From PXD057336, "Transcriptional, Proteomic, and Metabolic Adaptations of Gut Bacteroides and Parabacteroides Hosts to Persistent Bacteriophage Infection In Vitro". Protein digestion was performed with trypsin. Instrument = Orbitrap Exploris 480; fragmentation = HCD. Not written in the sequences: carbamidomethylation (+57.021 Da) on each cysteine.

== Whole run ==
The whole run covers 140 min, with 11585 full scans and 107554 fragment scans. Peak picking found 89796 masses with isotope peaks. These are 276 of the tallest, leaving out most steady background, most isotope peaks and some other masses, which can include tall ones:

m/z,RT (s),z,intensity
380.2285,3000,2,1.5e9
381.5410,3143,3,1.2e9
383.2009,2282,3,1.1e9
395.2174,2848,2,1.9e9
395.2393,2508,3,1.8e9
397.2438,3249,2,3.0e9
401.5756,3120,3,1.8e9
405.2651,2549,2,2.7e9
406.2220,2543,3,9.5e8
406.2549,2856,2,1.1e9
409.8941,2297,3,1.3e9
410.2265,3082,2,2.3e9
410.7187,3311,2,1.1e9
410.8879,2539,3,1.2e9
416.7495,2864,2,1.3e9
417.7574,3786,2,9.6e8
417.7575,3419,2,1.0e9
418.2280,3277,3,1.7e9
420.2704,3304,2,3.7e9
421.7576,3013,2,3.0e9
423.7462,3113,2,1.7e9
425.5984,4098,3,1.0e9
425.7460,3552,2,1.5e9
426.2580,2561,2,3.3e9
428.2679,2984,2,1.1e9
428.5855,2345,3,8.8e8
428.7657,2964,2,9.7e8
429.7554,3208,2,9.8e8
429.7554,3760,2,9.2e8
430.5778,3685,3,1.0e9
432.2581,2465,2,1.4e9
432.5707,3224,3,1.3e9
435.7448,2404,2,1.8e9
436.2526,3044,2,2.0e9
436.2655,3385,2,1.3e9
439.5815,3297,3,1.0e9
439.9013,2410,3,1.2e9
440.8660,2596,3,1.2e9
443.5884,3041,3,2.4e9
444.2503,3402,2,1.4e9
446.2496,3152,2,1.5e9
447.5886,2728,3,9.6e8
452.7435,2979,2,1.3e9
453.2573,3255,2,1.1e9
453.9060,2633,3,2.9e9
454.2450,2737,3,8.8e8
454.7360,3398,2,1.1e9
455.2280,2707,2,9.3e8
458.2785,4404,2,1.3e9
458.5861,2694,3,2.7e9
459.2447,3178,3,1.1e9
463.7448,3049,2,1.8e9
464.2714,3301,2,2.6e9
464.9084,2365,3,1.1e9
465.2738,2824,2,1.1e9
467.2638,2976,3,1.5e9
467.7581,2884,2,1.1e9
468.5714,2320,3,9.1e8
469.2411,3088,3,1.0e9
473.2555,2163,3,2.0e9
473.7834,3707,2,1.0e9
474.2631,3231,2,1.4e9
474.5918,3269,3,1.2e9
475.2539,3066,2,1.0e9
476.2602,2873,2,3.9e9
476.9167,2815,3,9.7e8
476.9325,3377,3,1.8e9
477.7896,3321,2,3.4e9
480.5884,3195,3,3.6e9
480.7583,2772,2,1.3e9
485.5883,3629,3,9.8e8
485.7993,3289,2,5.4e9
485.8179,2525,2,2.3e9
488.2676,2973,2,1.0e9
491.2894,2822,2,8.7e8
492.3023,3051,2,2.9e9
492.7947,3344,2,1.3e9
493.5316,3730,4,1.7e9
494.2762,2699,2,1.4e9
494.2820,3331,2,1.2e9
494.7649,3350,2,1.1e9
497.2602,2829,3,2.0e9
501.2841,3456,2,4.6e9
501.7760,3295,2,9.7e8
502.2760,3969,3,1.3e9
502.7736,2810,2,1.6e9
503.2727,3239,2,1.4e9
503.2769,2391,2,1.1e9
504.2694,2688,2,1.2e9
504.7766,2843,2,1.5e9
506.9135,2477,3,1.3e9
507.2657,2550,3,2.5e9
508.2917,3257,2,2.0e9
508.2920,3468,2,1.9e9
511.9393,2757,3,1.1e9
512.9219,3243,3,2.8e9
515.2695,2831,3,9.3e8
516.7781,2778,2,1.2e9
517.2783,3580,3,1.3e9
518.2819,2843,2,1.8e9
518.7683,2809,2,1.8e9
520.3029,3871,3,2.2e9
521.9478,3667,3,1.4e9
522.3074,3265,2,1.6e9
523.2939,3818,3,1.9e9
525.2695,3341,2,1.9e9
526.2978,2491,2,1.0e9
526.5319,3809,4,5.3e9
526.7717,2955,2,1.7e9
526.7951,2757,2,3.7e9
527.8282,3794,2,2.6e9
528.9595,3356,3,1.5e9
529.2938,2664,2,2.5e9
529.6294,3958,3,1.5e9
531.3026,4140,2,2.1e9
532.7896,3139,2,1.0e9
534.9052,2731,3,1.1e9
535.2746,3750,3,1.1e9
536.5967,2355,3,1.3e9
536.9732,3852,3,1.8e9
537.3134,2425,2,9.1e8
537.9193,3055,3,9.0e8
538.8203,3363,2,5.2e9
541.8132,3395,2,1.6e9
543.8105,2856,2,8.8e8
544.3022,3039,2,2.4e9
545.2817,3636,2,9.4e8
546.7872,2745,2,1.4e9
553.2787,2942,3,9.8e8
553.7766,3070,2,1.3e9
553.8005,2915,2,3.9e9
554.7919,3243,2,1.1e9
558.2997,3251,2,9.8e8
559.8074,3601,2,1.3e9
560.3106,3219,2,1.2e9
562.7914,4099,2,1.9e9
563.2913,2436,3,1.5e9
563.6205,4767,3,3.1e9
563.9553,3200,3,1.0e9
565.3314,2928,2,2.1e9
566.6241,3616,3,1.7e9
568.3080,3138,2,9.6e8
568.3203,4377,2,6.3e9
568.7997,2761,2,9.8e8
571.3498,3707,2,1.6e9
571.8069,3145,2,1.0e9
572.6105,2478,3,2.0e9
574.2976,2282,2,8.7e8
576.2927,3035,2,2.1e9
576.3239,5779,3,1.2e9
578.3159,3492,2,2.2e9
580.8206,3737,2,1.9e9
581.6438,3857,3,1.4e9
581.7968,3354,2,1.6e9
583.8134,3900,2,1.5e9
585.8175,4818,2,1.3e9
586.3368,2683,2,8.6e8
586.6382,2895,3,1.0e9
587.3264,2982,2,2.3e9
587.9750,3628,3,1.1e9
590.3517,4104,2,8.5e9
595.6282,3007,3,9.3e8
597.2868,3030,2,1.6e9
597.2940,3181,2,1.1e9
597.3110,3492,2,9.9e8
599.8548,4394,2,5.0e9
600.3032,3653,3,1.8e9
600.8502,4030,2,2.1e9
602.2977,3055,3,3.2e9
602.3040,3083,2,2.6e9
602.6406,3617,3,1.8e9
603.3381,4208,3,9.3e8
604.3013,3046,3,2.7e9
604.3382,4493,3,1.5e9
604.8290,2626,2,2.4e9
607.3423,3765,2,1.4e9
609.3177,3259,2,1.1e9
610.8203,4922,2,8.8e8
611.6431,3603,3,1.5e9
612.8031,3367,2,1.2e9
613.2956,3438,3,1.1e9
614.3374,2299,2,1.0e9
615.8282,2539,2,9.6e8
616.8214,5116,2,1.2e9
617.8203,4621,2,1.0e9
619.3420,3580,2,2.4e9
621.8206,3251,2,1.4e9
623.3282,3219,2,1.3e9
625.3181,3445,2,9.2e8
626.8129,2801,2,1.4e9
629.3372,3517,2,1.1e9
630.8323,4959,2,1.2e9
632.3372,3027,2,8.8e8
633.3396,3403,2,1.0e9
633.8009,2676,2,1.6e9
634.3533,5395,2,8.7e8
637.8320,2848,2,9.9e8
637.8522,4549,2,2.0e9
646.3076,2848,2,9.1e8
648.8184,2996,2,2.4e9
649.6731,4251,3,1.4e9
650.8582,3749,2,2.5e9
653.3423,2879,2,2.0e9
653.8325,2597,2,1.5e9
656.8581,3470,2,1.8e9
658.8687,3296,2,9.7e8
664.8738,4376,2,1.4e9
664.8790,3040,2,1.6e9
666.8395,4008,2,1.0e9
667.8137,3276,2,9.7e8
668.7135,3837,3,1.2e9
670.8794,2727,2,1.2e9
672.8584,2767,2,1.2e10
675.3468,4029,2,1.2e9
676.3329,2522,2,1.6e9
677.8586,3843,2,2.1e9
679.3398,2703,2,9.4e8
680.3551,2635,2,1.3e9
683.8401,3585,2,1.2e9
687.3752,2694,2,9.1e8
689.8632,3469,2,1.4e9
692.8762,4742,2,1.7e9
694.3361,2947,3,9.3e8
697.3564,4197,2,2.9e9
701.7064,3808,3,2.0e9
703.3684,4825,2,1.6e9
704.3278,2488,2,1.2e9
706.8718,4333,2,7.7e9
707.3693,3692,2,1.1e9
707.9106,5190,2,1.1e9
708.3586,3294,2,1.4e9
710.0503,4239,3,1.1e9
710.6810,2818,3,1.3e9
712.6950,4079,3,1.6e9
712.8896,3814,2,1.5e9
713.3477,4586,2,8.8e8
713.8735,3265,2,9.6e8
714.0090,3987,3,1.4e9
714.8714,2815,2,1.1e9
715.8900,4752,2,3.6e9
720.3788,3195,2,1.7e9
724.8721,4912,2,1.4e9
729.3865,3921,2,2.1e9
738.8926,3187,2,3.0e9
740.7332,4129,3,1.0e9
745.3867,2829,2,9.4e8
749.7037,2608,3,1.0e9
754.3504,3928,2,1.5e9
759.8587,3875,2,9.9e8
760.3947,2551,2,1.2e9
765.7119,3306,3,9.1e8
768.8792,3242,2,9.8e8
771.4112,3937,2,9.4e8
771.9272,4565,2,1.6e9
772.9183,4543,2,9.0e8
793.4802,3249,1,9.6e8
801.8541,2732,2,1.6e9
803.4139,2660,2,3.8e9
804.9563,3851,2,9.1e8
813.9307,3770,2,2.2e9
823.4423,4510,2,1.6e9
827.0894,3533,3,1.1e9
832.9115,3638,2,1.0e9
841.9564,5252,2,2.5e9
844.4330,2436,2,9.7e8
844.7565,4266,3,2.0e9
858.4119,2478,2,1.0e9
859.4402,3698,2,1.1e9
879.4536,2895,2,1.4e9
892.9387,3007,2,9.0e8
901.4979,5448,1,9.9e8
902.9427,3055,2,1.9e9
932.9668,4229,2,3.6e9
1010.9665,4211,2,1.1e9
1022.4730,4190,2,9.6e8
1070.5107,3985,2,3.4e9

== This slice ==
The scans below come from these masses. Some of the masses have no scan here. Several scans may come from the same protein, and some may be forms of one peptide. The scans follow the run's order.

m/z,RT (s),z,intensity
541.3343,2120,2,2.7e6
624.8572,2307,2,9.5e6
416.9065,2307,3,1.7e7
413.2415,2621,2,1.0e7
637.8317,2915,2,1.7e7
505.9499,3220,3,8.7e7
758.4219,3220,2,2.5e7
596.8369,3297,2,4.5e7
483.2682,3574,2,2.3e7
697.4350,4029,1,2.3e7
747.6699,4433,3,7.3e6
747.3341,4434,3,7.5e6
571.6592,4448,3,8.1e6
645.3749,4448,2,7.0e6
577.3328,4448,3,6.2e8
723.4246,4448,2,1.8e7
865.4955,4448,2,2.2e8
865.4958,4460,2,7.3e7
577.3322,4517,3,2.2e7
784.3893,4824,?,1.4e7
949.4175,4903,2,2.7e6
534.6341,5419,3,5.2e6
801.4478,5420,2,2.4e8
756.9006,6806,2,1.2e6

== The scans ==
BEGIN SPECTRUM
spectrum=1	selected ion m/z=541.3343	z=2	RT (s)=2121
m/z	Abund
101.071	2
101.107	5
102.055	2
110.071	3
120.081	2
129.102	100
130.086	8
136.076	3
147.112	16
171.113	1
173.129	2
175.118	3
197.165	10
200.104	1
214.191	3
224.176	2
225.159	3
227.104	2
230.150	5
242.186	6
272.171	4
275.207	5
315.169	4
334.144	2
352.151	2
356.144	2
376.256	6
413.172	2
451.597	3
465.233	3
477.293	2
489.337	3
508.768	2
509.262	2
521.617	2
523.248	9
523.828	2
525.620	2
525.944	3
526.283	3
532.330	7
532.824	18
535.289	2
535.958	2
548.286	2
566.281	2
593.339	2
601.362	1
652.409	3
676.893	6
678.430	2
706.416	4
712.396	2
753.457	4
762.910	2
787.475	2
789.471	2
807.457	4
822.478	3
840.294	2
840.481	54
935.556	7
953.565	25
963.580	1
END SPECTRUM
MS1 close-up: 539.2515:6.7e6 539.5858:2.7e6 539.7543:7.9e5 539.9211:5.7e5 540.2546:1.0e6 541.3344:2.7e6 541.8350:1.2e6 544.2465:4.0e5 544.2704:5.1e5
Plausible peptides:
1. KISTYITKK | 99%
Ion assignments: 147.112 = y1 | 275.207 = y2 | 376.256 = y3 | 489.337 = y4 | 652.409 = y5 | 753.457 = y6 | 840.481 = y7 | 953.565 = y8 | 477.293 = y8++ | 242.186 = b2 | 593.339 = b5 | 706.416 = b6 | 807.457 = b7 | 935.556 = b8 | 129.102 = y1-H2O | 130.086 = y1-NH3 | 822.478 = y7-H2O | 224.176 = b2-H2O | 225.159 = b2-NH3 | 101.107 = a1 | 214.191 = a2 | 532.330 = precursor-H2O++ | 532.824 = precursor-NH3++ | 230.150 = internal TK | 352.151 = internal STY | 465.233 = internal ISTY | 136.076 = Y immonium

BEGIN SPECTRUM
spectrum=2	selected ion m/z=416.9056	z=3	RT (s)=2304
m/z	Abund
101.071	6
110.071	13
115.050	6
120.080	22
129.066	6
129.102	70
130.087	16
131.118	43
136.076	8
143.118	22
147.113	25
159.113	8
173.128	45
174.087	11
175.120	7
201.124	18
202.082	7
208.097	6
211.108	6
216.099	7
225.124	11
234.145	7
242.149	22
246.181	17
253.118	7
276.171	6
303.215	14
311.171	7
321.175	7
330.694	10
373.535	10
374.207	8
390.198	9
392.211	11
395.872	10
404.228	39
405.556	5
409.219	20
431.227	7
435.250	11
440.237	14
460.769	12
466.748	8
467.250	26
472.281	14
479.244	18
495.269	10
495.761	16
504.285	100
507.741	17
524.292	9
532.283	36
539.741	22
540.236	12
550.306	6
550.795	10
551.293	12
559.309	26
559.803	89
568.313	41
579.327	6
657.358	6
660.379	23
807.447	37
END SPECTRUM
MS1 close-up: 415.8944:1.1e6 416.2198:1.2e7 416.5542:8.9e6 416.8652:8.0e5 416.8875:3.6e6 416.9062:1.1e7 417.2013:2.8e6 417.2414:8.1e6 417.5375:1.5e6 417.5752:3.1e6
Plausible peptides:
1. LQSIFKNDRK | 99%
Ion assignments: 147.113 = y1 | 303.215 = y2 | 532.283 = y4 | 660.379 = y5 | 330.694 = y5++ | 807.447 = y6 | 404.228 = y6++ | 460.769 = y7++ | 504.285 = y8++ | 568.313 = y9++ | 242.149 = b2 | 129.102 = y1-H2O | 130.087 = y1-NH3 | 559.309 = y9-H2O++ | 559.803 = y9-NH3++ | 225.124 = b2-NH3 | 311.171 = b3-H2O | 173.128 = internal SI-CO | 201.124 = internal SI | 216.099 = internal QS | 276.171 = internal FK | 101.071 = Q immonium | 120.080 = F immonium
Likely interfering peptide: TKEALNLSASSK (3+, m/z 416.90): 234.145 = y2 | 321.175 = y3 | 392.211 = y4 | 479.244 = y5 | 657.358 = b6

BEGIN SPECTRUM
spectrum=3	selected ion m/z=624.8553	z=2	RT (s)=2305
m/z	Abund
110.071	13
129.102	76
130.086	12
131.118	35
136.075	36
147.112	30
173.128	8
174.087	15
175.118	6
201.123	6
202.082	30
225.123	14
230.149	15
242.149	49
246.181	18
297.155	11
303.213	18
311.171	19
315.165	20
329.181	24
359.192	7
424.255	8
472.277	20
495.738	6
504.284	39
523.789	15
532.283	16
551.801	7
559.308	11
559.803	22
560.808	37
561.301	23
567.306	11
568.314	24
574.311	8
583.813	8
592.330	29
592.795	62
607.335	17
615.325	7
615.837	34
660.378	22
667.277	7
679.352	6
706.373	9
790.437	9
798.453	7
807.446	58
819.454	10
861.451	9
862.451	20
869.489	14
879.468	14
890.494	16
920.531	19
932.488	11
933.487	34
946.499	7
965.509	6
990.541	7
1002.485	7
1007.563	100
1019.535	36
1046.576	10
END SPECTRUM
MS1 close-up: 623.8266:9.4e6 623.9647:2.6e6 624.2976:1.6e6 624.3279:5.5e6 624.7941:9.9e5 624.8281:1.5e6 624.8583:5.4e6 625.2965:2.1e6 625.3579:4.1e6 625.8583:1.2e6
Same neutral mass as scan 2, in a different charge state and at about the same time. Shared peaks include scan 2's b2, y1, y2, y4, y5, y6, y8++ and y9++.
Plausible peptides:
1. LQSIFKNDRK | 99%
Ion assignments: 147.112 = y1 | 303.213 = y2 | 532.283 = y4 | 660.378 = y5 | 807.446 = y6 | 920.531 = y7 | 1007.563 = y8 | 504.284 = y8++ | 568.314 = y9++ | 242.149 = b2 | 329.181 = b3 | 946.499 = b8 | 551.801 = b9++ | 129.102 = y1-H2O | 130.086 = y1-NH3 | 990.541 = y8-NH3 | 559.308 = y9-H2O++ | 559.803 = y9-NH3++ | 225.123 = b2-NH3 | 311.171 = b3-H2O | 424.255 = b4-H2O
Likely interfering peptide: TKEALNLSASSK (2+, m/z 624.84): 230.149 = b2 | 359.192 = b3 | 592.330 = y6 | 706.373 = y7 | 819.454 = y8 | 890.494 = y9 | 1019.535 = y10

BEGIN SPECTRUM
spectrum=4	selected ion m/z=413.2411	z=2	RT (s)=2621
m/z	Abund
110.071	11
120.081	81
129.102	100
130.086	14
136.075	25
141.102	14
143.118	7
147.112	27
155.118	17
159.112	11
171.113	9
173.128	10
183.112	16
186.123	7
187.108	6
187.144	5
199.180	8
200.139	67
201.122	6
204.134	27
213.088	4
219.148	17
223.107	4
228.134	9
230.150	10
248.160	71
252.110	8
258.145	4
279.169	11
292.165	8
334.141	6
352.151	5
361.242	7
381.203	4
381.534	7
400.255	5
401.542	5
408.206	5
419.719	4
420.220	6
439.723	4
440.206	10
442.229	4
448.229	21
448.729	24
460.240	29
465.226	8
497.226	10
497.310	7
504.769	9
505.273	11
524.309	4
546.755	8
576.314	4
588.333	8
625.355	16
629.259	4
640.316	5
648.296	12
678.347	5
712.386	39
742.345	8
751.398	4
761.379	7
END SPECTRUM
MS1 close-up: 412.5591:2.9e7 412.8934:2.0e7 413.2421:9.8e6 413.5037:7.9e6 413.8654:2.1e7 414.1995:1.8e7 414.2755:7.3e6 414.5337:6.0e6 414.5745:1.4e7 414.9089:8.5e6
Plausible peptides:
1. ISTYITK | 98%
Ion assignments: 147.112 = y1 | 248.160 = y2 | 361.242 = y3 | 524.309 = y4 | 625.355 = y5 | 712.386 = y6 | 201.122 = b2 | 129.102 = y1-H2O | 130.086 = y1-NH3 | 230.150 = y2-H2O | 183.112 = b2-H2O | 173.128 = a2 | 334.141 = internal STY-H2O | 352.151 = internal STY | 136.075 = Y immonium

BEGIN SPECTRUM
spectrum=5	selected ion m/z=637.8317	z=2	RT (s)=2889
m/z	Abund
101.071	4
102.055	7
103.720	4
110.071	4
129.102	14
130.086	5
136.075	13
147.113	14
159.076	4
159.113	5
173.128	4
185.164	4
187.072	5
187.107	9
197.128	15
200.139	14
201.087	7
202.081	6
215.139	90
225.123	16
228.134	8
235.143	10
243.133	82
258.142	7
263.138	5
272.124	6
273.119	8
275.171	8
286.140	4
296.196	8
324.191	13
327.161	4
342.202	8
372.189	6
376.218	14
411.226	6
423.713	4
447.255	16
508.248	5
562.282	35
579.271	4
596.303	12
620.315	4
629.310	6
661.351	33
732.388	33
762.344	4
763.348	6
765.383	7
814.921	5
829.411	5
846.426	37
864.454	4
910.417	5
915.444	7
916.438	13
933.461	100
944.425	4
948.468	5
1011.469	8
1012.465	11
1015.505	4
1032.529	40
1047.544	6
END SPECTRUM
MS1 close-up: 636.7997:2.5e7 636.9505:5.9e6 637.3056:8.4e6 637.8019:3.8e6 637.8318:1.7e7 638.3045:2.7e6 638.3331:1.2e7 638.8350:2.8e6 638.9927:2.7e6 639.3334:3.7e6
Plausible peptides:
1. ELVSNAVDATQK | 99%
Ion assignments: 147.113 = y1 | 275.171 = y2 | 376.218 = y3 | 447.255 = y4 | 562.282 = y5 | 661.351 = y6 | 732.388 = y7 | 846.426 = y8 | 933.461 = y9 | 1032.529 = y10 | 243.133 = b2 | 342.202 = b3 | 129.102 = y1-H2O | 130.086 = y1-NH3 | 258.142 = y2-NH3 | 829.411 = y8-NH3 | 915.444 = y9-H2O | 916.438 = y9-NH3 | 1015.505 = y10-NH3 | 225.123 = b2-H2O | 324.191 = b3-H2O | 411.226 = b4-H2O | 596.303 = b6-H2O | 102.055 = a1 | 215.139 = a2 | 159.076 = internal DA-CO | 159.113 = internal VS-CO | 187.072 = internal DA | 187.107 = internal VS | 202.081 = internal SN | 273.119 = internal SNA | 286.140 = internal AVD | 372.189 = internal VSNA | 101.071 = Q immonium

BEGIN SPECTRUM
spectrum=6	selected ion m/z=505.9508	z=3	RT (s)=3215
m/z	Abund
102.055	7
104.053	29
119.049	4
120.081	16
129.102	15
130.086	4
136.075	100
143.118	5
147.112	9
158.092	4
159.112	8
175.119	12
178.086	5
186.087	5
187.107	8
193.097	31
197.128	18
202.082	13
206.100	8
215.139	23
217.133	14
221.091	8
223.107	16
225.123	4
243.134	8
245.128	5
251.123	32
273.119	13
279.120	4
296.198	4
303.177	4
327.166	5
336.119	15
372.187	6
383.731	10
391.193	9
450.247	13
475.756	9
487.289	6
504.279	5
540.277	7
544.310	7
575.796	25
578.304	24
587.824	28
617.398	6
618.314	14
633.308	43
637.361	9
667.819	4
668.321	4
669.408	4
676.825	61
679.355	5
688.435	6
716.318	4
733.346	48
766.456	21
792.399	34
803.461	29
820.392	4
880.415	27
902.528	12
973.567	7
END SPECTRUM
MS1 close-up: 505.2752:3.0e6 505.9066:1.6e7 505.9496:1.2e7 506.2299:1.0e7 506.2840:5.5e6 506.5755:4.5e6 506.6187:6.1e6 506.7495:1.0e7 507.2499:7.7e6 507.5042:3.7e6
Compared with scan 5, this peptide measures about 241.18 Da heavier. Shared peaks include scan 5's b2 and y1. Shifted by that mass: scan 5's y3 to 617.398 (y5 here), y4 to 688.435 (y6 here), y5 to 803.461 (y7 here), y6 to 902.528 (y8 here), y7 to 973.567 (y9 here).
Plausible peptides:
1. ELVSNAVDATQKLK | 99%
Ion assignments: 147.112 = y1 | 617.398 = y5 | 688.435 = y6 | 803.461 = y7 | 902.528 = y8 | 973.567 = y9 | 487.289 = y9++ | 544.310 = y10++ | 587.824 = y11++ | 637.361 = y12++ | 243.134 = b2 | 129.102 = y1-H2O | 130.086 = y1-NH3 | 225.123 = b2-H2O | 102.055 = a1 | 215.139 = a2

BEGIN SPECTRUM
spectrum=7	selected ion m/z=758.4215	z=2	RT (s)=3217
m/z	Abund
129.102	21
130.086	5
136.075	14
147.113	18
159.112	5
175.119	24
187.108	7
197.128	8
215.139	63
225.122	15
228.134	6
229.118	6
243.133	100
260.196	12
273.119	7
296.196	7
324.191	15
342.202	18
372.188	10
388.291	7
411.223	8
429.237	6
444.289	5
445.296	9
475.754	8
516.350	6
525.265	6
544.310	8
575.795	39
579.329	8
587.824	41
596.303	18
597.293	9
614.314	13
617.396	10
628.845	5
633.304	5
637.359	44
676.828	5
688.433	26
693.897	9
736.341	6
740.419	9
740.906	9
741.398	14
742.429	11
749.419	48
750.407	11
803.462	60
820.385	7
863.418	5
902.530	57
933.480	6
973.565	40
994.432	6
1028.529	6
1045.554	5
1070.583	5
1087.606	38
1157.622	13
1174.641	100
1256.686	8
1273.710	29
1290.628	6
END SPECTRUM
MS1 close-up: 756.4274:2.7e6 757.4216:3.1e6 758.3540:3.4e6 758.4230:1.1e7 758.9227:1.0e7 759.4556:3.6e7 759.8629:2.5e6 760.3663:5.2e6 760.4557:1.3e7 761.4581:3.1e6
Same neutral mass as scan 6, in a different charge state and at about the same time. Shared peaks include that scan's y5, y6, y7, y8, y9, y10++, y11++ and y12++.
Plausible peptides:
1. ELVSNAVDATQKLK | 99%
Ion assignments: 147.113 = y1 | 260.196 = y2 | 388.291 = y3 | 516.350 = y4 | 617.396 = y5 | 688.433 = y6 | 803.462 = y7 | 902.530 = y8 | 973.565 = y9 | 1087.606 = y10 | 544.310 = y10++ | 1174.641 = y11 | 587.824 = y11++ | 1273.710 = y12 | 637.359 = y12++ | 693.897 = y13++ | 243.133 = b2 | 342.202 = b3 | 429.237 = b4 | 614.314 = b6 | 129.102 = y1-H2O | 130.086 = y1-NH3 | 1070.583 = y10-NH3 | 1157.622 = y11-NH3 | 1256.686 = y12-NH3 | 628.845 = y12-NH3++ | 225.122 = b2-H2O | 324.191 = b3-H2O | 411.223 = b4-H2O | 525.265 = b5-H2O | 596.303 = b6-H2O | 597.293 = b6-NH3 | 215.139 = a2 | 749.419 = precursor-H2O++ | 159.112 = internal VS-CO | 187.108 = internal VS | 273.119 = internal SNA | 372.188 = internal VSNA

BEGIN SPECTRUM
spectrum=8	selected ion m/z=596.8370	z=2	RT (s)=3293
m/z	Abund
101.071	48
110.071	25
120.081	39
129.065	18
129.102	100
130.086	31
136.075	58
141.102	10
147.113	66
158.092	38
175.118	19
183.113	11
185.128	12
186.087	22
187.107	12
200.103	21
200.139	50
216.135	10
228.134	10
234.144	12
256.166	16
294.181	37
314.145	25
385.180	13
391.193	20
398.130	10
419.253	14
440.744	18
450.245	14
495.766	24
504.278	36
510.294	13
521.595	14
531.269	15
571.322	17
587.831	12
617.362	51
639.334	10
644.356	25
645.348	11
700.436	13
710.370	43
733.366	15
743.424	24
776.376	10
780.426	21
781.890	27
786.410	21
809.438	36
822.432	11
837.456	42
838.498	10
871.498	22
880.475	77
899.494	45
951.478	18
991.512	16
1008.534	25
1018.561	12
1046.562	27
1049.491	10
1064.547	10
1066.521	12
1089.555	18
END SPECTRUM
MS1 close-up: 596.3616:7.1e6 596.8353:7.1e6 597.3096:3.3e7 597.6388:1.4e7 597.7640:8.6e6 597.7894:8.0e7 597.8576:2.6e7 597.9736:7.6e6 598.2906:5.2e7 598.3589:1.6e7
Plausible peptides:
1. VSDRLQSIFK | 75%
Ion assignments: 147.113 = y1 | 294.181 = y2 | 187.107 = b2 | 571.322 = b5 | 786.410 = b7 | 899.494 = b8 | 450.245 = b8++ | 1046.562 = b9 | 129.102 = y1-H2O | 130.086 = y1-NH3 | 871.498 = a8 | 1018.561 = a9 | 587.831 = precursor-H2O++ | 101.071 = Q immonium | 120.081 = F immonium
Likely interfering peptide: NAQAVAEYLSK (2+, m/z 597.31): 186.087 = b2 | 234.144 = y2 | 314.145 = b3 | 385.180 = b4 | 510.294 = y4 | 639.334 = y5 | 710.370 = y6 | 809.438 = y7 | 880.475 = y8 | 1008.534 = y9

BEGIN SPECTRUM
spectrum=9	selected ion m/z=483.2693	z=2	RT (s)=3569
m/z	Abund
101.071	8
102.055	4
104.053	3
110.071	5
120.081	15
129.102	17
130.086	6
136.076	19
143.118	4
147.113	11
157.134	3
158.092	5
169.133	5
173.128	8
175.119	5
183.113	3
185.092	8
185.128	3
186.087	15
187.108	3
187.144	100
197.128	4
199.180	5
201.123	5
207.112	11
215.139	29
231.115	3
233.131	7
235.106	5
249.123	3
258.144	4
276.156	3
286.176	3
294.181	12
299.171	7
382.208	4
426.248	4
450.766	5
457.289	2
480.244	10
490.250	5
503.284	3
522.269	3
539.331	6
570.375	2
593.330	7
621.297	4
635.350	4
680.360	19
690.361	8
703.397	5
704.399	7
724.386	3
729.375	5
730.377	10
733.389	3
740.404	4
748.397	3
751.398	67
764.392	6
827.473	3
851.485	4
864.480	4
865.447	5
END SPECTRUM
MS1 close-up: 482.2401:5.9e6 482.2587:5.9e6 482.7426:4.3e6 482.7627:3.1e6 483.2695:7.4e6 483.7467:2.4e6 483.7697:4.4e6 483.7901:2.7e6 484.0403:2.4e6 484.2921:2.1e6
Plausible peptides:
1. TLASIGEFK | 99%
Ion assignments: 147.113 = y1 | 294.181 = y2 | 480.244 = y4 | 593.330 = y5 | 680.360 = y6 | 751.398 = y7 | 864.480 = y8 | 215.139 = b2 | 286.176 = b3 | 129.102 = y1-H2O | 130.086 = y1-NH3 | 733.389 = y7-H2O | 197.128 = b2-H2O | 187.144 = a2 | 157.134 = internal LA-CO | 173.128 = internal SI-CO | 183.113 = internal SI-H2O | 185.128 = internal LA | 201.123 = internal SI | 258.144 = internal SIG | 102.055 = E immonium | 120.081 = F immonium

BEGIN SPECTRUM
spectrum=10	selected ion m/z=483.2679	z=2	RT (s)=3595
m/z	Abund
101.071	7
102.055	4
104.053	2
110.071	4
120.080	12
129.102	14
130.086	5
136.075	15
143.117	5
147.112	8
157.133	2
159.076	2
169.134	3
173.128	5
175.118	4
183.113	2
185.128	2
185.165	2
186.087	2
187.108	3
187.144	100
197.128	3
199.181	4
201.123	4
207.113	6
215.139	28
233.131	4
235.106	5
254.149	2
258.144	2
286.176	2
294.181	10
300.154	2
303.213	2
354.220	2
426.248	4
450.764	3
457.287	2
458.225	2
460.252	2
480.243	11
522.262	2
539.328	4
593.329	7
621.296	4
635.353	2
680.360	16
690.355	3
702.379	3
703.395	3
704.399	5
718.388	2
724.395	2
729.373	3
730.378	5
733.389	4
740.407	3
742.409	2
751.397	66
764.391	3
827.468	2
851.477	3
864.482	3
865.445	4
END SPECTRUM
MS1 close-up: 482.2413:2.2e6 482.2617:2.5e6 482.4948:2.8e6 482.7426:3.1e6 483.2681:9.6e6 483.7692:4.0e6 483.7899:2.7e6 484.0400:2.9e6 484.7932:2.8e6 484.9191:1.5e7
Same precursor as scan 9 and at about the same time. Shared peaks include that scan's b3, y1, y2, y4, y5, y6, y7 and y8.
Plausible peptides:
1. TLASIGEFK | 99%
Ion assignments: 147.112 = y1 | 294.181 = y2 | 480.243 = y4 | 593.329 = y5 | 680.360 = y6 | 751.397 = y7 | 864.482 = y8 | 215.139 = b2 | 286.176 = b3 | 129.102 = y1-H2O | 130.086 = y1-NH3 | 733.389 = y7-H2O | 197.128 = b2-H2O | 187.144 = a2 | 157.133 = internal LA-CO | 159.076 = internal AS | 173.128 = internal SI-CO | 183.113 = internal SI-H2O | 185.128 = internal LA | 201.123 = internal SI | 258.144 = internal SIG | 300.154 = internal IGE | 102.055 = E immonium | 120.080 = F immonium

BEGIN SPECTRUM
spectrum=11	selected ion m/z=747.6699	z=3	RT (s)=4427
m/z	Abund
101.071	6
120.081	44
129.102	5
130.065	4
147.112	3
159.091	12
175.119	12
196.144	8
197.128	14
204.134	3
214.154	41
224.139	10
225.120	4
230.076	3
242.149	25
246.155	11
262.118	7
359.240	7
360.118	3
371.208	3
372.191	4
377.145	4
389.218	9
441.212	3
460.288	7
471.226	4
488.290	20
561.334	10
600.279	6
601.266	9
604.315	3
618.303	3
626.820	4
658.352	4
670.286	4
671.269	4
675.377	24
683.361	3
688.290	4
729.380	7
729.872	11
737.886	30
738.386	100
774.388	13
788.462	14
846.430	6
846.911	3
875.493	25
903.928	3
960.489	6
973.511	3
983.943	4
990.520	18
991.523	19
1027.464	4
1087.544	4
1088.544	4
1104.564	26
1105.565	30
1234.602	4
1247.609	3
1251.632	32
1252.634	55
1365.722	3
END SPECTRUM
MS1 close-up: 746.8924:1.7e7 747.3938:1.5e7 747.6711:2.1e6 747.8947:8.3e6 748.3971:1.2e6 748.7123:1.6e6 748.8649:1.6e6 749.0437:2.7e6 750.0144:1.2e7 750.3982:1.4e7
Plausible peptides:
1. WSCDGSPEFTIENIDKADR selected as M+1 | 90%
Ion assignments: 175.119 = y1 | 604.315 = y5 | 960.489 = y8 | 774.388 = y13++ | 846.430 = y15++ | 903.928 = y16++ | 983.943 = y17++ | 1027.464 = y18++ | 120.081 = F immonium | 159.091 = W immonium

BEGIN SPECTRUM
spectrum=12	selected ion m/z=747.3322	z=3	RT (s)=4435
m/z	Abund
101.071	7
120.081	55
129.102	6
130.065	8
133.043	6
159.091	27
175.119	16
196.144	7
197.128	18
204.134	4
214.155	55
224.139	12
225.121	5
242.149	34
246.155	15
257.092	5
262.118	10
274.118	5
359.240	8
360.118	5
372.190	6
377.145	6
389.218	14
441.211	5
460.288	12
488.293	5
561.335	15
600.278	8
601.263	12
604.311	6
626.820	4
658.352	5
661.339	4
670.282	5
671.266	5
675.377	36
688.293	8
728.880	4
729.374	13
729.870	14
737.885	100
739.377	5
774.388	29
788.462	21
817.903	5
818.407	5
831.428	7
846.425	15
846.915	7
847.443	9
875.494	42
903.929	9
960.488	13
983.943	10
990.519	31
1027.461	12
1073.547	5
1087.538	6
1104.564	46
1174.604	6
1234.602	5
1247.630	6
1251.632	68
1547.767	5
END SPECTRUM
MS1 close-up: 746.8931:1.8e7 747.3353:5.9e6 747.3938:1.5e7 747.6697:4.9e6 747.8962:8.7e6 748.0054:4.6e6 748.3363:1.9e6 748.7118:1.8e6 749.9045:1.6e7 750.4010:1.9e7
Plausible peptides:
1. WSCDGSPEFTIENIDKADR | 99%
Ion assignments: 175.119 = y1 | 831.428 = y7 | 1174.604 = y10 | 661.339 = y11++ | 1547.767 = y13 | 774.388 = y13++ | 817.903 = y14++ | 903.929 = y16++ | 983.943 = y17++ | 1027.461 = y18++ | 274.118 = b2 | 120.081 = F immonium | 133.043 = C(cam) immonium | 159.091 = W immonium
Likely interfering peptide: QLFNDSLNTTLAR (2+, m/z 746.89): 242.149 = b2 | 246.155 = y2 | 359.240 = y3 | 389.218 = b3 | 460.288 = y4 | 561.335 = y5 | 675.377 = y6 | 788.462 = y7 | 818.407 = b7 | 875.494 = y8 | 990.519 = y9 | 1104.564 = y10 | 1247.630 = b11 | 1251.632 = y11

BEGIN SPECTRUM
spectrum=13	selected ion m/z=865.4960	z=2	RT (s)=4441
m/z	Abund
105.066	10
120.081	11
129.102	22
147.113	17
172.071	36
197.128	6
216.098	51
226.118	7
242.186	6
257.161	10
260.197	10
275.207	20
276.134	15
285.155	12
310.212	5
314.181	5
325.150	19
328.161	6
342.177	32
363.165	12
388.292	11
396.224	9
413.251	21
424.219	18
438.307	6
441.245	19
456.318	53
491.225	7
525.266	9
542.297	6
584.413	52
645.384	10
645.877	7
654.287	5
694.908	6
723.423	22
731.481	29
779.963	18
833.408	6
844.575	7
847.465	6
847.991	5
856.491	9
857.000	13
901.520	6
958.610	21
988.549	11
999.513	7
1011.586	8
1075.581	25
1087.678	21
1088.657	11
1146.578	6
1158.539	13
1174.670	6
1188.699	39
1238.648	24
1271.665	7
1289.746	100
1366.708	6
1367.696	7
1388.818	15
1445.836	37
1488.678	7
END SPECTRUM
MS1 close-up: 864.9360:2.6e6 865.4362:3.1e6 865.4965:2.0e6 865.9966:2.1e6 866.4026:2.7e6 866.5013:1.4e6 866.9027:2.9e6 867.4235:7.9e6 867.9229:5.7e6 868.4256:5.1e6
Plausible peptides:
1. GNIGVTTENIFPVIKK | 99%
Ion assignments: 147.113 = y1 | 275.207 = y2 | 388.292 = y3 | 584.413 = y5 | 731.481 = y6 | 958.610 = y8 | 1188.699 = y10 | 1289.746 = y11 | 1388.818 = y12 | 694.908 = y12++ | 1445.836 = y13 | 723.423 = y13++ | 779.963 = y14++ | 172.071 = b2 | 285.155 = b3 | 342.177 = b4 | 441.245 = b5 | 542.297 = b6 | 999.513 = b10 | 1146.578 = b11 | 129.102 = y1-H2O | 325.150 = b4-NH3 | 424.219 = b5-NH3 | 525.266 = b6-NH3 | 257.161 = a3 | 314.181 = a4 | 413.251 = a5 | 856.491 = precursor-H2O++ | 197.128 = internal PV | 242.186 = internal IK | 310.212 = internal PVI | 438.307 = internal PVIK | 120.081 = F immonium | 857.000 = precursor-H2O++ isotope

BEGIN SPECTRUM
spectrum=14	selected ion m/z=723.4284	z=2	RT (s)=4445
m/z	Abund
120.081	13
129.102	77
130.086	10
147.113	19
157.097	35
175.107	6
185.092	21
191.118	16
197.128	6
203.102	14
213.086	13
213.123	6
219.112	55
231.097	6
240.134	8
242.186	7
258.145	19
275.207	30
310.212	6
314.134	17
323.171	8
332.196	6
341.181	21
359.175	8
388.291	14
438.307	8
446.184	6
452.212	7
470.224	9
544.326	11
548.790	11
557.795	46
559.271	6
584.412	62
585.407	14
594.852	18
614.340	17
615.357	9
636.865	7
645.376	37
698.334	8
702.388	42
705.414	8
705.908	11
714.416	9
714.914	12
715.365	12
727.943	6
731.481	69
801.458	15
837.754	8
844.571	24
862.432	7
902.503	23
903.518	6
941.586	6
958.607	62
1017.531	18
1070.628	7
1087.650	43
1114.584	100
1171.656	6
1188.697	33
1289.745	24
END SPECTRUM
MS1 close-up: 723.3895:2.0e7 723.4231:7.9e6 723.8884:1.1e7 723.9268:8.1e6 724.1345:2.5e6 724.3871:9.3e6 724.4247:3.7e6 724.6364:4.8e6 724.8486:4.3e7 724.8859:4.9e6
Against scan 13, this peptide measures about 284.14 Da lighter. The two peak together, so the shorter may have broken off the longer in the ion source. Recurring here: scan 13's y1, y2, y3, y5, y6, y8, y10 and y11. Shifted by that mass: scan 13's b10 to 715.365 (b7 here), b11 to 862.432 (b8 here).
Plausible peptides:
1. GVTTENIFPVIKK | 90%
Ion assignments: 147.113 = y1 | 275.207 = y2 | 388.291 = y3 | 584.412 = y5 | 731.481 = y6 | 844.571 = y7 | 958.607 = y8 | 1087.650 = y9 | 544.326 = y9++ | 1188.697 = y10 | 594.852 = y10++ | 1289.745 = y11 | 645.376 = y11++ | 157.097 = b2 | 258.145 = b3 | 715.365 = b7 | 862.432 = b8 | 130.086 = y1-NH3 | 941.586 = y8-NH3 | 1070.628 = y9-NH3 | 636.865 = y11-NH3++ | 240.134 = b3-H2O | 341.181 = b4-H2O | 470.224 = b5-H2O | 698.334 = b7-NH3 | 129.102 = a2 | 714.416 = precursor-H2O++ | 714.914 = precursor-NH3++ | 175.107 = internal TT-CO | 185.092 = internal TT-H2O | 197.128 = internal PV | 203.102 = internal TT | 213.086 = internal TE-H2O | 231.097 = internal TE | 242.186 = internal IK | 310.212 = internal PVI | 438.307 = internal PVIK | 120.081 = F immonium

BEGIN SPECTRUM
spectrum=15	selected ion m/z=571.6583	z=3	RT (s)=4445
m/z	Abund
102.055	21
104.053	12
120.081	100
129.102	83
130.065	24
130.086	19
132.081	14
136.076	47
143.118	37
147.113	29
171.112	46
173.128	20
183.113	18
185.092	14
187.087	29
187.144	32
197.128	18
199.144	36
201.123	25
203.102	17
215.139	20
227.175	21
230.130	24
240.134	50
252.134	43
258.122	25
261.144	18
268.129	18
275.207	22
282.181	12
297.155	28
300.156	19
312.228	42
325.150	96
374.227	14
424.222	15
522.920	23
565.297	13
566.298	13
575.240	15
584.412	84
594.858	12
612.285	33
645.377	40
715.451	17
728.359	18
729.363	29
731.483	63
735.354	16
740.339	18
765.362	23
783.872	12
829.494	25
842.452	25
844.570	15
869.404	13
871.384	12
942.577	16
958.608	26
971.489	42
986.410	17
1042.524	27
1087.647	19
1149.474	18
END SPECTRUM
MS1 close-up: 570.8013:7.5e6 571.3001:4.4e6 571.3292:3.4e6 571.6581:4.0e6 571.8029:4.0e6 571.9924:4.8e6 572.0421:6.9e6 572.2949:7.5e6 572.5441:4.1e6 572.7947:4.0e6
Relative to scan 13, this peptide measures about 17.02 Da lighter. Recurring here: that scan's y1, y2, y5, y6 and y8. Moved by the same mass: that scan's b3 to 268.129, b4 to 325.150, b5 to 424.222.
Plausible peptides:
1. GN[Ammonia-loss]IGVTTENIFPVIKK | 70%
Ion assignments: 147.113 = y1 | 275.207 = y2 | 584.412 = y5 | 731.483 = y6 | 844.570 = y7 | 958.608 = y8 | 1087.647 = y9 | 594.858 = y10++ | 645.377 = y11++ | 268.129 = b3 | 325.150 = b4 | 424.222 = b5 | 869.404 = b9 | 129.102 = y1-H2O | 130.086 = y1-NH3 | 240.134 = a3 | 297.155 = a4 | 102.055 = E immonium | 120.081 = F immonium

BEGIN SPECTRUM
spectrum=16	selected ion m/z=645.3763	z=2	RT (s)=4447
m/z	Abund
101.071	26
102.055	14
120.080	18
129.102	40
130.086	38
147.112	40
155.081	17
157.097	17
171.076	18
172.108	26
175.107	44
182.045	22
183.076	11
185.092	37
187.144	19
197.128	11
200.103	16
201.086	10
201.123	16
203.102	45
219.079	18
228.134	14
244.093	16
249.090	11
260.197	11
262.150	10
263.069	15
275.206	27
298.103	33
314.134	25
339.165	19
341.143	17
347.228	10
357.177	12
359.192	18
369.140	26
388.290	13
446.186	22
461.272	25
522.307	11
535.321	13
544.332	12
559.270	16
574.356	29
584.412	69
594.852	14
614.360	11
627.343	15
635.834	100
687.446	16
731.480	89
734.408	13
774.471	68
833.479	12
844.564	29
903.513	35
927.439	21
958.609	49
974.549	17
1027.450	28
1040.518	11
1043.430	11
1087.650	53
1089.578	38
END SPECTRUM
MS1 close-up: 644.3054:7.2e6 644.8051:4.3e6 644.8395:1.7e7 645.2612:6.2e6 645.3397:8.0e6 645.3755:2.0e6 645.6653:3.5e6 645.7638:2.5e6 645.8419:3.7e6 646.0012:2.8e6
Relative to scan 14, this peptide measures about 156.10 Da lighter. The two peak together, so the shorter may have broken off the longer in the ion source. The peaks in common include scan 14's y3, y5, y6, y7, y8, y9, y9++ and y10++. Moved by the same mass: scan 14's b7 to 559.270 (b5 here).
Plausible peptides:
1. TTENIFPVIKK | 99%
Ion assignments: 147.112 = y1 | 275.206 = y2 | 388.290 = y3 | 584.412 = y5 | 731.480 = y6 | 844.564 = y7 | 958.609 = y8 | 1087.650 = y9 | 544.332 = y9++ | 594.852 = y10++ | 203.102 = b2 | 446.186 = b4 | 559.270 = b5 | 129.102 = y1-H2O | 130.086 = y1-NH3 | 535.321 = y9-H2O++ | 185.092 = b2-H2O | 314.134 = b3-H2O | 175.107 = a2 | 197.128 = internal PV | 228.134 = internal NI | 244.093 = internal EN | 339.165 = internal ENI-H2O | 357.177 = internal ENI | 102.055 = E immonium | 120.080 = F immonium

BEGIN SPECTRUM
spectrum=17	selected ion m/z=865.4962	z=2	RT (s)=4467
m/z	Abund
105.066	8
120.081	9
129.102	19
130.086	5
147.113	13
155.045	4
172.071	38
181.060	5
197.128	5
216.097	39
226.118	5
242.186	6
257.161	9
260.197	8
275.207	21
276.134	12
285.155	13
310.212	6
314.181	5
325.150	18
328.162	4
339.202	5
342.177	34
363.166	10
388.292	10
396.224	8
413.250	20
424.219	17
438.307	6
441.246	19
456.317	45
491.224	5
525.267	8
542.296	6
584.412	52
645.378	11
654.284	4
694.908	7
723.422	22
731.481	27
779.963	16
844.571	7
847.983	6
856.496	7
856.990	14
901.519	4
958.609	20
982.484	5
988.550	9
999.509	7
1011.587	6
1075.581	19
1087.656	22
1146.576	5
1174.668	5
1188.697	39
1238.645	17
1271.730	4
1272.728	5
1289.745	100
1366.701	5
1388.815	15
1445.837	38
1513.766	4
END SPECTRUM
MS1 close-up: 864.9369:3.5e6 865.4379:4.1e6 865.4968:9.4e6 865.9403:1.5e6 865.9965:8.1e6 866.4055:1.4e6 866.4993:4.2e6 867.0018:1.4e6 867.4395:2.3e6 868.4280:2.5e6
The same precursor as scan 13 and at about the same time. The peaks in common include that scan's y8, y10, y11, y12, y12++, y13, y13++ and y14++.
Plausible peptides:
1. GNIGVTTENIFPVIKK | 99%
Ion assignments: 147.113 = y1 | 275.207 = y2 | 388.292 = y3 | 584.412 = y5 | 731.481 = y6 | 844.571 = y7 | 958.609 = y8 | 1087.656 = y9 | 1188.697 = y10 | 1289.745 = y11 | 645.378 = y11++ | 1388.815 = y12 | 694.908 = y12++ | 1445.837 = y13 | 723.422 = y13++ | 779.963 = y14++ | 172.071 = b2 | 285.155 = b3 | 342.177 = b4 | 441.246 = b5 | 542.296 = b6 | 999.509 = b10 | 1146.576 = b11 | 129.102 = y1-H2O | 130.086 = y1-NH3 | 1271.730 = y11-H2O | 1272.728 = y11-NH3 | 155.045 = b2-NH3 | 325.150 = b4-NH3 | 424.219 = b5-NH3 | 525.267 = b6-NH3 | 982.484 = b10-NH3 | 257.161 = a3 | 314.181 = a4 | 413.250 = a5 | 856.496 = precursor-H2O++ | 197.128 = internal PV | 242.186 = internal IK | 310.212 = internal PVI | 438.307 = internal PVIK | 120.081 = F immonium | 856.990 = precursor-H2O++ isotope

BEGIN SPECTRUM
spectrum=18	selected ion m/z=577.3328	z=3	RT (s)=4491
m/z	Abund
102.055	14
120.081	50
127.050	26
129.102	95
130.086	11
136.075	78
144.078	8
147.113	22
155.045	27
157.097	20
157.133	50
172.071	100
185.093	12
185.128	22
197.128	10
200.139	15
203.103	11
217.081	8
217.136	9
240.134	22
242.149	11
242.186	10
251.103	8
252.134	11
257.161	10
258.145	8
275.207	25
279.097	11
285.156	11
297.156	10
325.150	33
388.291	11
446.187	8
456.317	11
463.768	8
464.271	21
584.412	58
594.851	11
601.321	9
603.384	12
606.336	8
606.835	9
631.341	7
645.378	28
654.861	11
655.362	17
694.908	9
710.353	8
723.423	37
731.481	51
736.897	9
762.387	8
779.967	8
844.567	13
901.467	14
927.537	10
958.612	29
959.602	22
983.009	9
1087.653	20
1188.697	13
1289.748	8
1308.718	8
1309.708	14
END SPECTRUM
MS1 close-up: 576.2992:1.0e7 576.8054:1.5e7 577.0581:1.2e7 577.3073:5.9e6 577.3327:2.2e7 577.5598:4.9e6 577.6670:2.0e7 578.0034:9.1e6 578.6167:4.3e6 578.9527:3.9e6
Same neutral mass as scan 13, in a different charge state. Recurring here: scan 13's y5, y6, y8, y10, y11, y12++, y13++ and y14++.
Plausible peptides:
1. GNIGVTTENIFPVIKK | 99%
Ion assignments: 147.113 = y1 | 275.207 = y2 | 388.291 = y3 | 584.412 = y5 | 731.481 = y6 | 844.567 = y7 | 958.612 = y8 | 1087.653 = y9 | 1188.697 = y10 | 594.851 = y10++ | 1289.748 = y11 | 645.378 = y11++ | 694.908 = y12++ | 723.423 = y13++ | 779.967 = y14++ | 172.071 = b2 | 285.156 = b3 | 129.102 = y1-H2O | 130.086 = y1-NH3 | 155.045 = b2-NH3 | 325.150 = b4-NH3 | 144.078 = a2 | 257.161 = a3 | 157.097 = internal GV | 185.093 = internal TT-H2O | 197.128 = internal PV | 203.103 = internal TT | 240.134 = internal GVT-H2O | 242.186 = internal IK | 258.145 = internal GVT | 446.187 = internal TTEN | 102.055 = E immonium | 120.081 = F immonium

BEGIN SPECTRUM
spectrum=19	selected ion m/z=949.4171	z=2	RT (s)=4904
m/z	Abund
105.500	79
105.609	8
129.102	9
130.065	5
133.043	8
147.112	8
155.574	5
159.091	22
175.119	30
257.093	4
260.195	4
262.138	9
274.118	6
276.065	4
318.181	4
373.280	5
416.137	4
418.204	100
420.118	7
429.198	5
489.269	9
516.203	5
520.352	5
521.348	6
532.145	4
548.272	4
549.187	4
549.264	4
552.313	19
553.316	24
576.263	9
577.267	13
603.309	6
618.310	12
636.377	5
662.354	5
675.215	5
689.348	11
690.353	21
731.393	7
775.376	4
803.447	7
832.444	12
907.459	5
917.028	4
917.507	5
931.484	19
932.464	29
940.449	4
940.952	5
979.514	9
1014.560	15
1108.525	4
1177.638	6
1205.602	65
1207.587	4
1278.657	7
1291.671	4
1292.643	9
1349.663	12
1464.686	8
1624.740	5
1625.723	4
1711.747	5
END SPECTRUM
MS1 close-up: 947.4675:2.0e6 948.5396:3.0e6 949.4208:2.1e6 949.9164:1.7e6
Against scan 12, the neutral mass is about 342.16 Da lighter. Recurring here: scan 12's b2. Shifted by that mass, divided by the ion's charge: that scan's y7 to 489.269 (y4 here), y10 to 832.444 (y7 here), y13 to 1205.602 (y10 here), y13++ to 603.309 (y10++ here).
Plausible peptides:
1. WSCDGSPEFTIENIDK | 99%
Ion assignments: 147.112 = y1 | 262.138 = y2 | 489.269 = y4 | 618.310 = y5 | 731.393 = y6 | 832.444 = y7 | 979.514 = y8 | 1205.602 = y10 | 603.309 = y10++ | 1292.643 = y11 | 1349.663 = y12 | 1464.686 = y13 | 1624.740 = y14 | 1711.747 = y15 | 274.118 = b2 | 129.102 = y1-H2O | 416.137 = b3-H2O | 675.215 = b6-H2O | 420.118 = internal SCDG | 133.043 = C(cam) immonium | 159.091 = W immonium

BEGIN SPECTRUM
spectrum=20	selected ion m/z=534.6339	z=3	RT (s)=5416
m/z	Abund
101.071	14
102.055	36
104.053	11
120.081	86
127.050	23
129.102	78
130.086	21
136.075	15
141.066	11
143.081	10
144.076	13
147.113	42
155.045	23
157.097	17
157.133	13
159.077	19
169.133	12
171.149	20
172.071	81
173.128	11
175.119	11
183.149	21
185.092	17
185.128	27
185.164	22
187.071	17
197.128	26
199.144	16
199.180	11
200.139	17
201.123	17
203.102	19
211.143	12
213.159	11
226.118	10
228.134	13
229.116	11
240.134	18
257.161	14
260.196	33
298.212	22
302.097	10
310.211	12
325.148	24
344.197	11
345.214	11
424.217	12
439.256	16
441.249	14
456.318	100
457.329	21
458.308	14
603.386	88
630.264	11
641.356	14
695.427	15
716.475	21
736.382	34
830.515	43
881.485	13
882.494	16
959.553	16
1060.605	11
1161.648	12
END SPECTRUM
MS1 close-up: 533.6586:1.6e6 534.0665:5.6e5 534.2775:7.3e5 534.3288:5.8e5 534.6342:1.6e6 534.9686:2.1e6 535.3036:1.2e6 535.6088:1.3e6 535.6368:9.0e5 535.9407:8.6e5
Compared with scan 18, this peptide measures about 128.10 Da lighter. Shared peaks include that scan's b2 and y1. Shifted by that mass: that scan's y3 to 260.196 (y2 here), y5 to 456.318 (y4 here), y6 to 603.386 (y5 here), y7 to 716.475 (y6 here), y8 to 830.515 (y7 here).
Plausible peptides:
1. GNIGVTTENIFPVIK | 99%
Ion assignments: 147.113 = y1 | 260.196 = y2 | 456.318 = y4 | 603.386 = y5 | 716.475 = y6 | 830.515 = y7 | 959.553 = y8 | 1060.605 = y9 | 1161.648 = y10 | 172.071 = b2 | 441.249 = b5 | 129.102 = y1-H2O | 130.086 = y1-NH3 | 155.045 = b2-NH3 | 325.148 = b4-NH3 | 424.217 = b5-NH3 | 144.076 = a2 | 257.161 = a3 | 157.097 = internal GV | 169.133 = internal PV-CO | 173.128 = internal VT-CO | 185.092 = internal TT-H2O | 185.164 = internal VI-CO | 197.128 = internal PV | 200.139 = internal NI-CO | 201.123 = internal VT | 203.102 = internal TT | 213.159 = internal VI | 228.134 = internal NI | 310.211 = internal PVI | 344.197 = internal FPV | 102.055 = E immonium | 120.081 = F immonium

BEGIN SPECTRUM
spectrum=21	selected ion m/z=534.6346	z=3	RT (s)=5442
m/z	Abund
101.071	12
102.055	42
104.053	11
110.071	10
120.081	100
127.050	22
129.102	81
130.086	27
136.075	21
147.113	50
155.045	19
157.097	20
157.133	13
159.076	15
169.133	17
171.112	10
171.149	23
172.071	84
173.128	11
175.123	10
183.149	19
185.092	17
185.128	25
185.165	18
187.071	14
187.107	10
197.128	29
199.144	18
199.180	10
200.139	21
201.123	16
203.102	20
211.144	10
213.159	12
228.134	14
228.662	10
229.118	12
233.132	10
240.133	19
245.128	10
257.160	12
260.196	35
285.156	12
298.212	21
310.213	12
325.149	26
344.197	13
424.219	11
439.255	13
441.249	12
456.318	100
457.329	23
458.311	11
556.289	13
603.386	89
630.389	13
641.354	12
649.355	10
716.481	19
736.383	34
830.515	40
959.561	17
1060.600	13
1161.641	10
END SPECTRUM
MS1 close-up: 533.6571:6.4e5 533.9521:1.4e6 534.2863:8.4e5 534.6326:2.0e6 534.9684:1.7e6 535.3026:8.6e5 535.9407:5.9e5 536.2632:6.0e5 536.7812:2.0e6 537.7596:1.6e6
The same precursor as scan 20 and at about the same time. Recurring here: scan 20's y1, y2, y4, y5, y7, y8, y9 and y10.
Plausible peptides:
1. GNIGVTTENIFPVIK | 99%
Ion assignments: 147.113 = y1 | 260.196 = y2 | 456.318 = y4 | 228.662 = y4++ | 603.386 = y5 | 830.515 = y7 | 959.561 = y8 | 1060.600 = y9 | 1161.641 = y10 | 172.071 = b2 | 285.156 = b3 | 441.249 = b5 | 129.102 = y1-H2O | 130.086 = y1-NH3 | 155.045 = b2-NH3 | 325.149 = b4-NH3 | 424.219 = b5-NH3 | 257.160 = a3 | 157.097 = internal GV | 169.133 = internal PV-CO | 171.112 = internal IG | 173.128 = internal VT-CO | 185.092 = internal TT-H2O | 185.165 = internal VI-CO | 197.128 = internal PV | 200.139 = internal NI-CO | 201.123 = internal VT | 203.102 = internal TT | 213.159 = internal VI | 228.134 = internal NI | 245.128 = internal FP | 310.213 = internal PVI | 344.197 = internal FPV | 102.055 = E immonium | 120.081 = F immonium

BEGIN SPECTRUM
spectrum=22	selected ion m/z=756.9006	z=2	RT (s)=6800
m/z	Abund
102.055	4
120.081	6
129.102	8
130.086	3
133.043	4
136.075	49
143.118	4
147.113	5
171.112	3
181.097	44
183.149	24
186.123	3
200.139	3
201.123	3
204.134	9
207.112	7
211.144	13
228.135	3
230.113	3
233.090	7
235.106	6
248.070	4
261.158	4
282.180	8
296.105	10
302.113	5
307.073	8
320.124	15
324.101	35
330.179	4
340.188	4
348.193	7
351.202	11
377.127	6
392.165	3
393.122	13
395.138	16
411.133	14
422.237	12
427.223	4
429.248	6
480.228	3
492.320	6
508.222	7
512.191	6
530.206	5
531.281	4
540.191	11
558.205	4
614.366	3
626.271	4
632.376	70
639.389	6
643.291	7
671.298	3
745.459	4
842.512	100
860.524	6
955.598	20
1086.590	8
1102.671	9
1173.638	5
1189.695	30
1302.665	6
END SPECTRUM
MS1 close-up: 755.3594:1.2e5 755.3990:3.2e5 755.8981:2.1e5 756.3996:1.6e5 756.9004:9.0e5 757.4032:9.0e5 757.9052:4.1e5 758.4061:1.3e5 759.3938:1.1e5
Plausible peptides:
1. YCSFLPIPIAFGK | 99%
Ion assignments: 147.113 = y1 | 204.134 = y2 | 351.202 = y3 | 422.237 = y4 | 632.376 = y6 | 745.459 = y7 | 842.512 = y8 | 955.598 = y9 | 1102.671 = y10 | 1189.695 = y11 | 324.101 = b2 | 411.133 = b3 | 558.205 = b4 | 129.102 = y1-H2O | 130.086 = y1-NH3 | 186.123 = y2-H2O | 393.122 = b3-H2O | 540.191 = b4-H2O | 296.105 = a2 | 530.206 = a4 | 183.149 = internal LP-CO | 207.112 = internal SF-CO | 211.144 = internal LP | 235.106 = internal SF | 248.070 = internal CS | 261.158 = internal FL | 282.180 = internal PIA | 330.179 = internal SFL-H2O | 348.193 = internal SFL | 377.127 = internal CSF-H2O | 395.138 = internal CSF | 429.248 = internal PIAF | 492.320 = internal PIPIA | 508.222 = internal CSFL | 639.389 = internal PIPIAF | 120.081 = F immonium | 133.043 = C(cam) immonium | 136.075 = Y immonium

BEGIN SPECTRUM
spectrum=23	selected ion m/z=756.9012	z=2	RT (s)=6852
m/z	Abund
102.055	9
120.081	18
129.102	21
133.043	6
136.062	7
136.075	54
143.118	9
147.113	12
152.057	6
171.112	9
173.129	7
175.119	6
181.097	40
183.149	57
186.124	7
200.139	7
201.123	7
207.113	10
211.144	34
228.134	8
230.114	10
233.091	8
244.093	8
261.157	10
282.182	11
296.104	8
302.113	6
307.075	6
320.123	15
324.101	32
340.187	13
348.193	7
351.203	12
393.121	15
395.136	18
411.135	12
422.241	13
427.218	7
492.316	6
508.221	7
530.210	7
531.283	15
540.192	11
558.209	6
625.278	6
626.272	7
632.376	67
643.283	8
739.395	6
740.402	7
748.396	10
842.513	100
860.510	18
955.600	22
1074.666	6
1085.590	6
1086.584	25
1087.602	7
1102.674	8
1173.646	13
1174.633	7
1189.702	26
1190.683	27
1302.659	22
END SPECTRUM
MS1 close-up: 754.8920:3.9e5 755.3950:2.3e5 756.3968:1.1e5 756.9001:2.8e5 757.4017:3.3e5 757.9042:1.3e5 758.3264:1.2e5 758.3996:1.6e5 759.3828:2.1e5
Same precursor as scan 22. The peaks in common include scan 22's y1, y3, y4, y6, y8, y9, y10 and y11.
Plausible peptides:
1. YCSFLPIPIAFGK | 99%
Ion assignments: 147.113 = y1 | 351.203 = y3 | 422.241 = y4 | 632.376 = y6 | 842.513 = y8 | 955.600 = y9 | 1102.674 = y10 | 1189.702 = y11 | 324.101 = b2 | 411.135 = b3 | 558.209 = b4 | 129.102 = y1-H2O | 186.124 = y2-H2O | 393.121 = b3-H2O | 540.192 = b4-H2O | 296.104 = a2 | 530.210 = a4 | 748.396 = precursor-NH3++ | 183.149 = internal LP-CO | 211.144 = internal LP | 282.182 = internal PIA | 348.193 = internal SFL | 492.316 = internal PIPIA | 508.221 = internal CSFL | 120.081 = F immonium | 133.043 = C(cam) immonium | 136.075 = Y immonium

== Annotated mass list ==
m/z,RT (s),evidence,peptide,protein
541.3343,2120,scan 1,KISTYITKK,Chaperone protein HtpG (A0AAQ0LRB9)
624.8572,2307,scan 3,LQSIFKNDRK,Chaperone protein HtpG (A0AAQ0LRB9)
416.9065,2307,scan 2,LQSIFKNDRK,Chaperone protein HtpG (A0AAQ0LRB9)
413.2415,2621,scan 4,ISTYITK,Chaperone protein HtpG (A0AAQ0LRB9)
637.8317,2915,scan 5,ELVSNAVDATQK,Chaperone protein HtpG (A0AAQ0LRB9)
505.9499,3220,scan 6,ELVSNAVDATQKLK,Chaperone protein HtpG (A0AAQ0LRB9)
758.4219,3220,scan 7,ELVSNAVDATQKLK,Chaperone protein HtpG (A0AAQ0LRB9)
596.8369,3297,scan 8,VSDRLQSIFK (uncertain),"Chaperone protein HtpG (A0AAQ0LRB9), if the peptide is right"
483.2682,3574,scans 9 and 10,TLASIGEFK,Chaperone protein HtpG (A0AAQ0LRB9)
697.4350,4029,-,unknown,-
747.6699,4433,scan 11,WSCDGSPEFTIENIDKADR selected as M+1,Chaperone protein HtpG (A0AAQ0LRB9)
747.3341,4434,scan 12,WSCDGSPEFTIENIDKADR,Chaperone protein HtpG (A0AAQ0LRB9)
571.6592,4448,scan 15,GN[Ammonia-loss]IGVTTENIFPVIKK (uncertain),"Chaperone protein HtpG (A0AAQ0LRB9), if the peptide is right"
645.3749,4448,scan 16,TTENIFPVIKK,Chaperone protein HtpG (A0AAQ0LRB9)
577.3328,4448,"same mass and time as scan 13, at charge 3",GNIGVTTENIFPVIKK,Chaperone protein HtpG (A0AAQ0LRB9)
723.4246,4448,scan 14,GVTTENIFPVIKK,Chaperone protein HtpG (A0AAQ0LRB9)
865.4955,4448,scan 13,GNIGVTTENIFPVIKK,Chaperone protein HtpG (A0AAQ0LRB9)
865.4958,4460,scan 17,GNIGVTTENIFPVIKK,Chaperone protein HtpG (A0AAQ0LRB9)
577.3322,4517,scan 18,GNIGVTTENIFPVIKK,Chaperone protein HtpG (A0AAQ0LRB9)
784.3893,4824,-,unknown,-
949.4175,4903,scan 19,WSCDGSPEFTIENIDK,Chaperone protein HtpG (A0AAQ0LRB9)
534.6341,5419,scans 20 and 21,GNIGVTTENIFPVIK,Chaperone protein HtpG (A0AAQ0LRB9)
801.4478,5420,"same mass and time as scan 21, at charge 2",GNIGVTTENIFPVIK,Chaperone protein HtpG (A0AAQ0LRB9)
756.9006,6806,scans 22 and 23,YCSFLPIPIAFGK,Chaperone protein HtpG (A0AAQ0LRB9)

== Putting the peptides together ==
- Scans 1, 2, 3, 4, 5, 6, 7, 9, 10, 11, 12, 13, 14, 16, 17, 18, 19, 20, 21, 22 and 23: 13 peptides of Chaperone protein HtpG (DWX27_05460, A0AAQ0LRB9, Bacteroides intestinalis). These scans cover residues 4-19, 31-53, 144-162, 190-202, 337-345 and 350-359 of its 681 residues. Scans 8 and 15 may belong here too.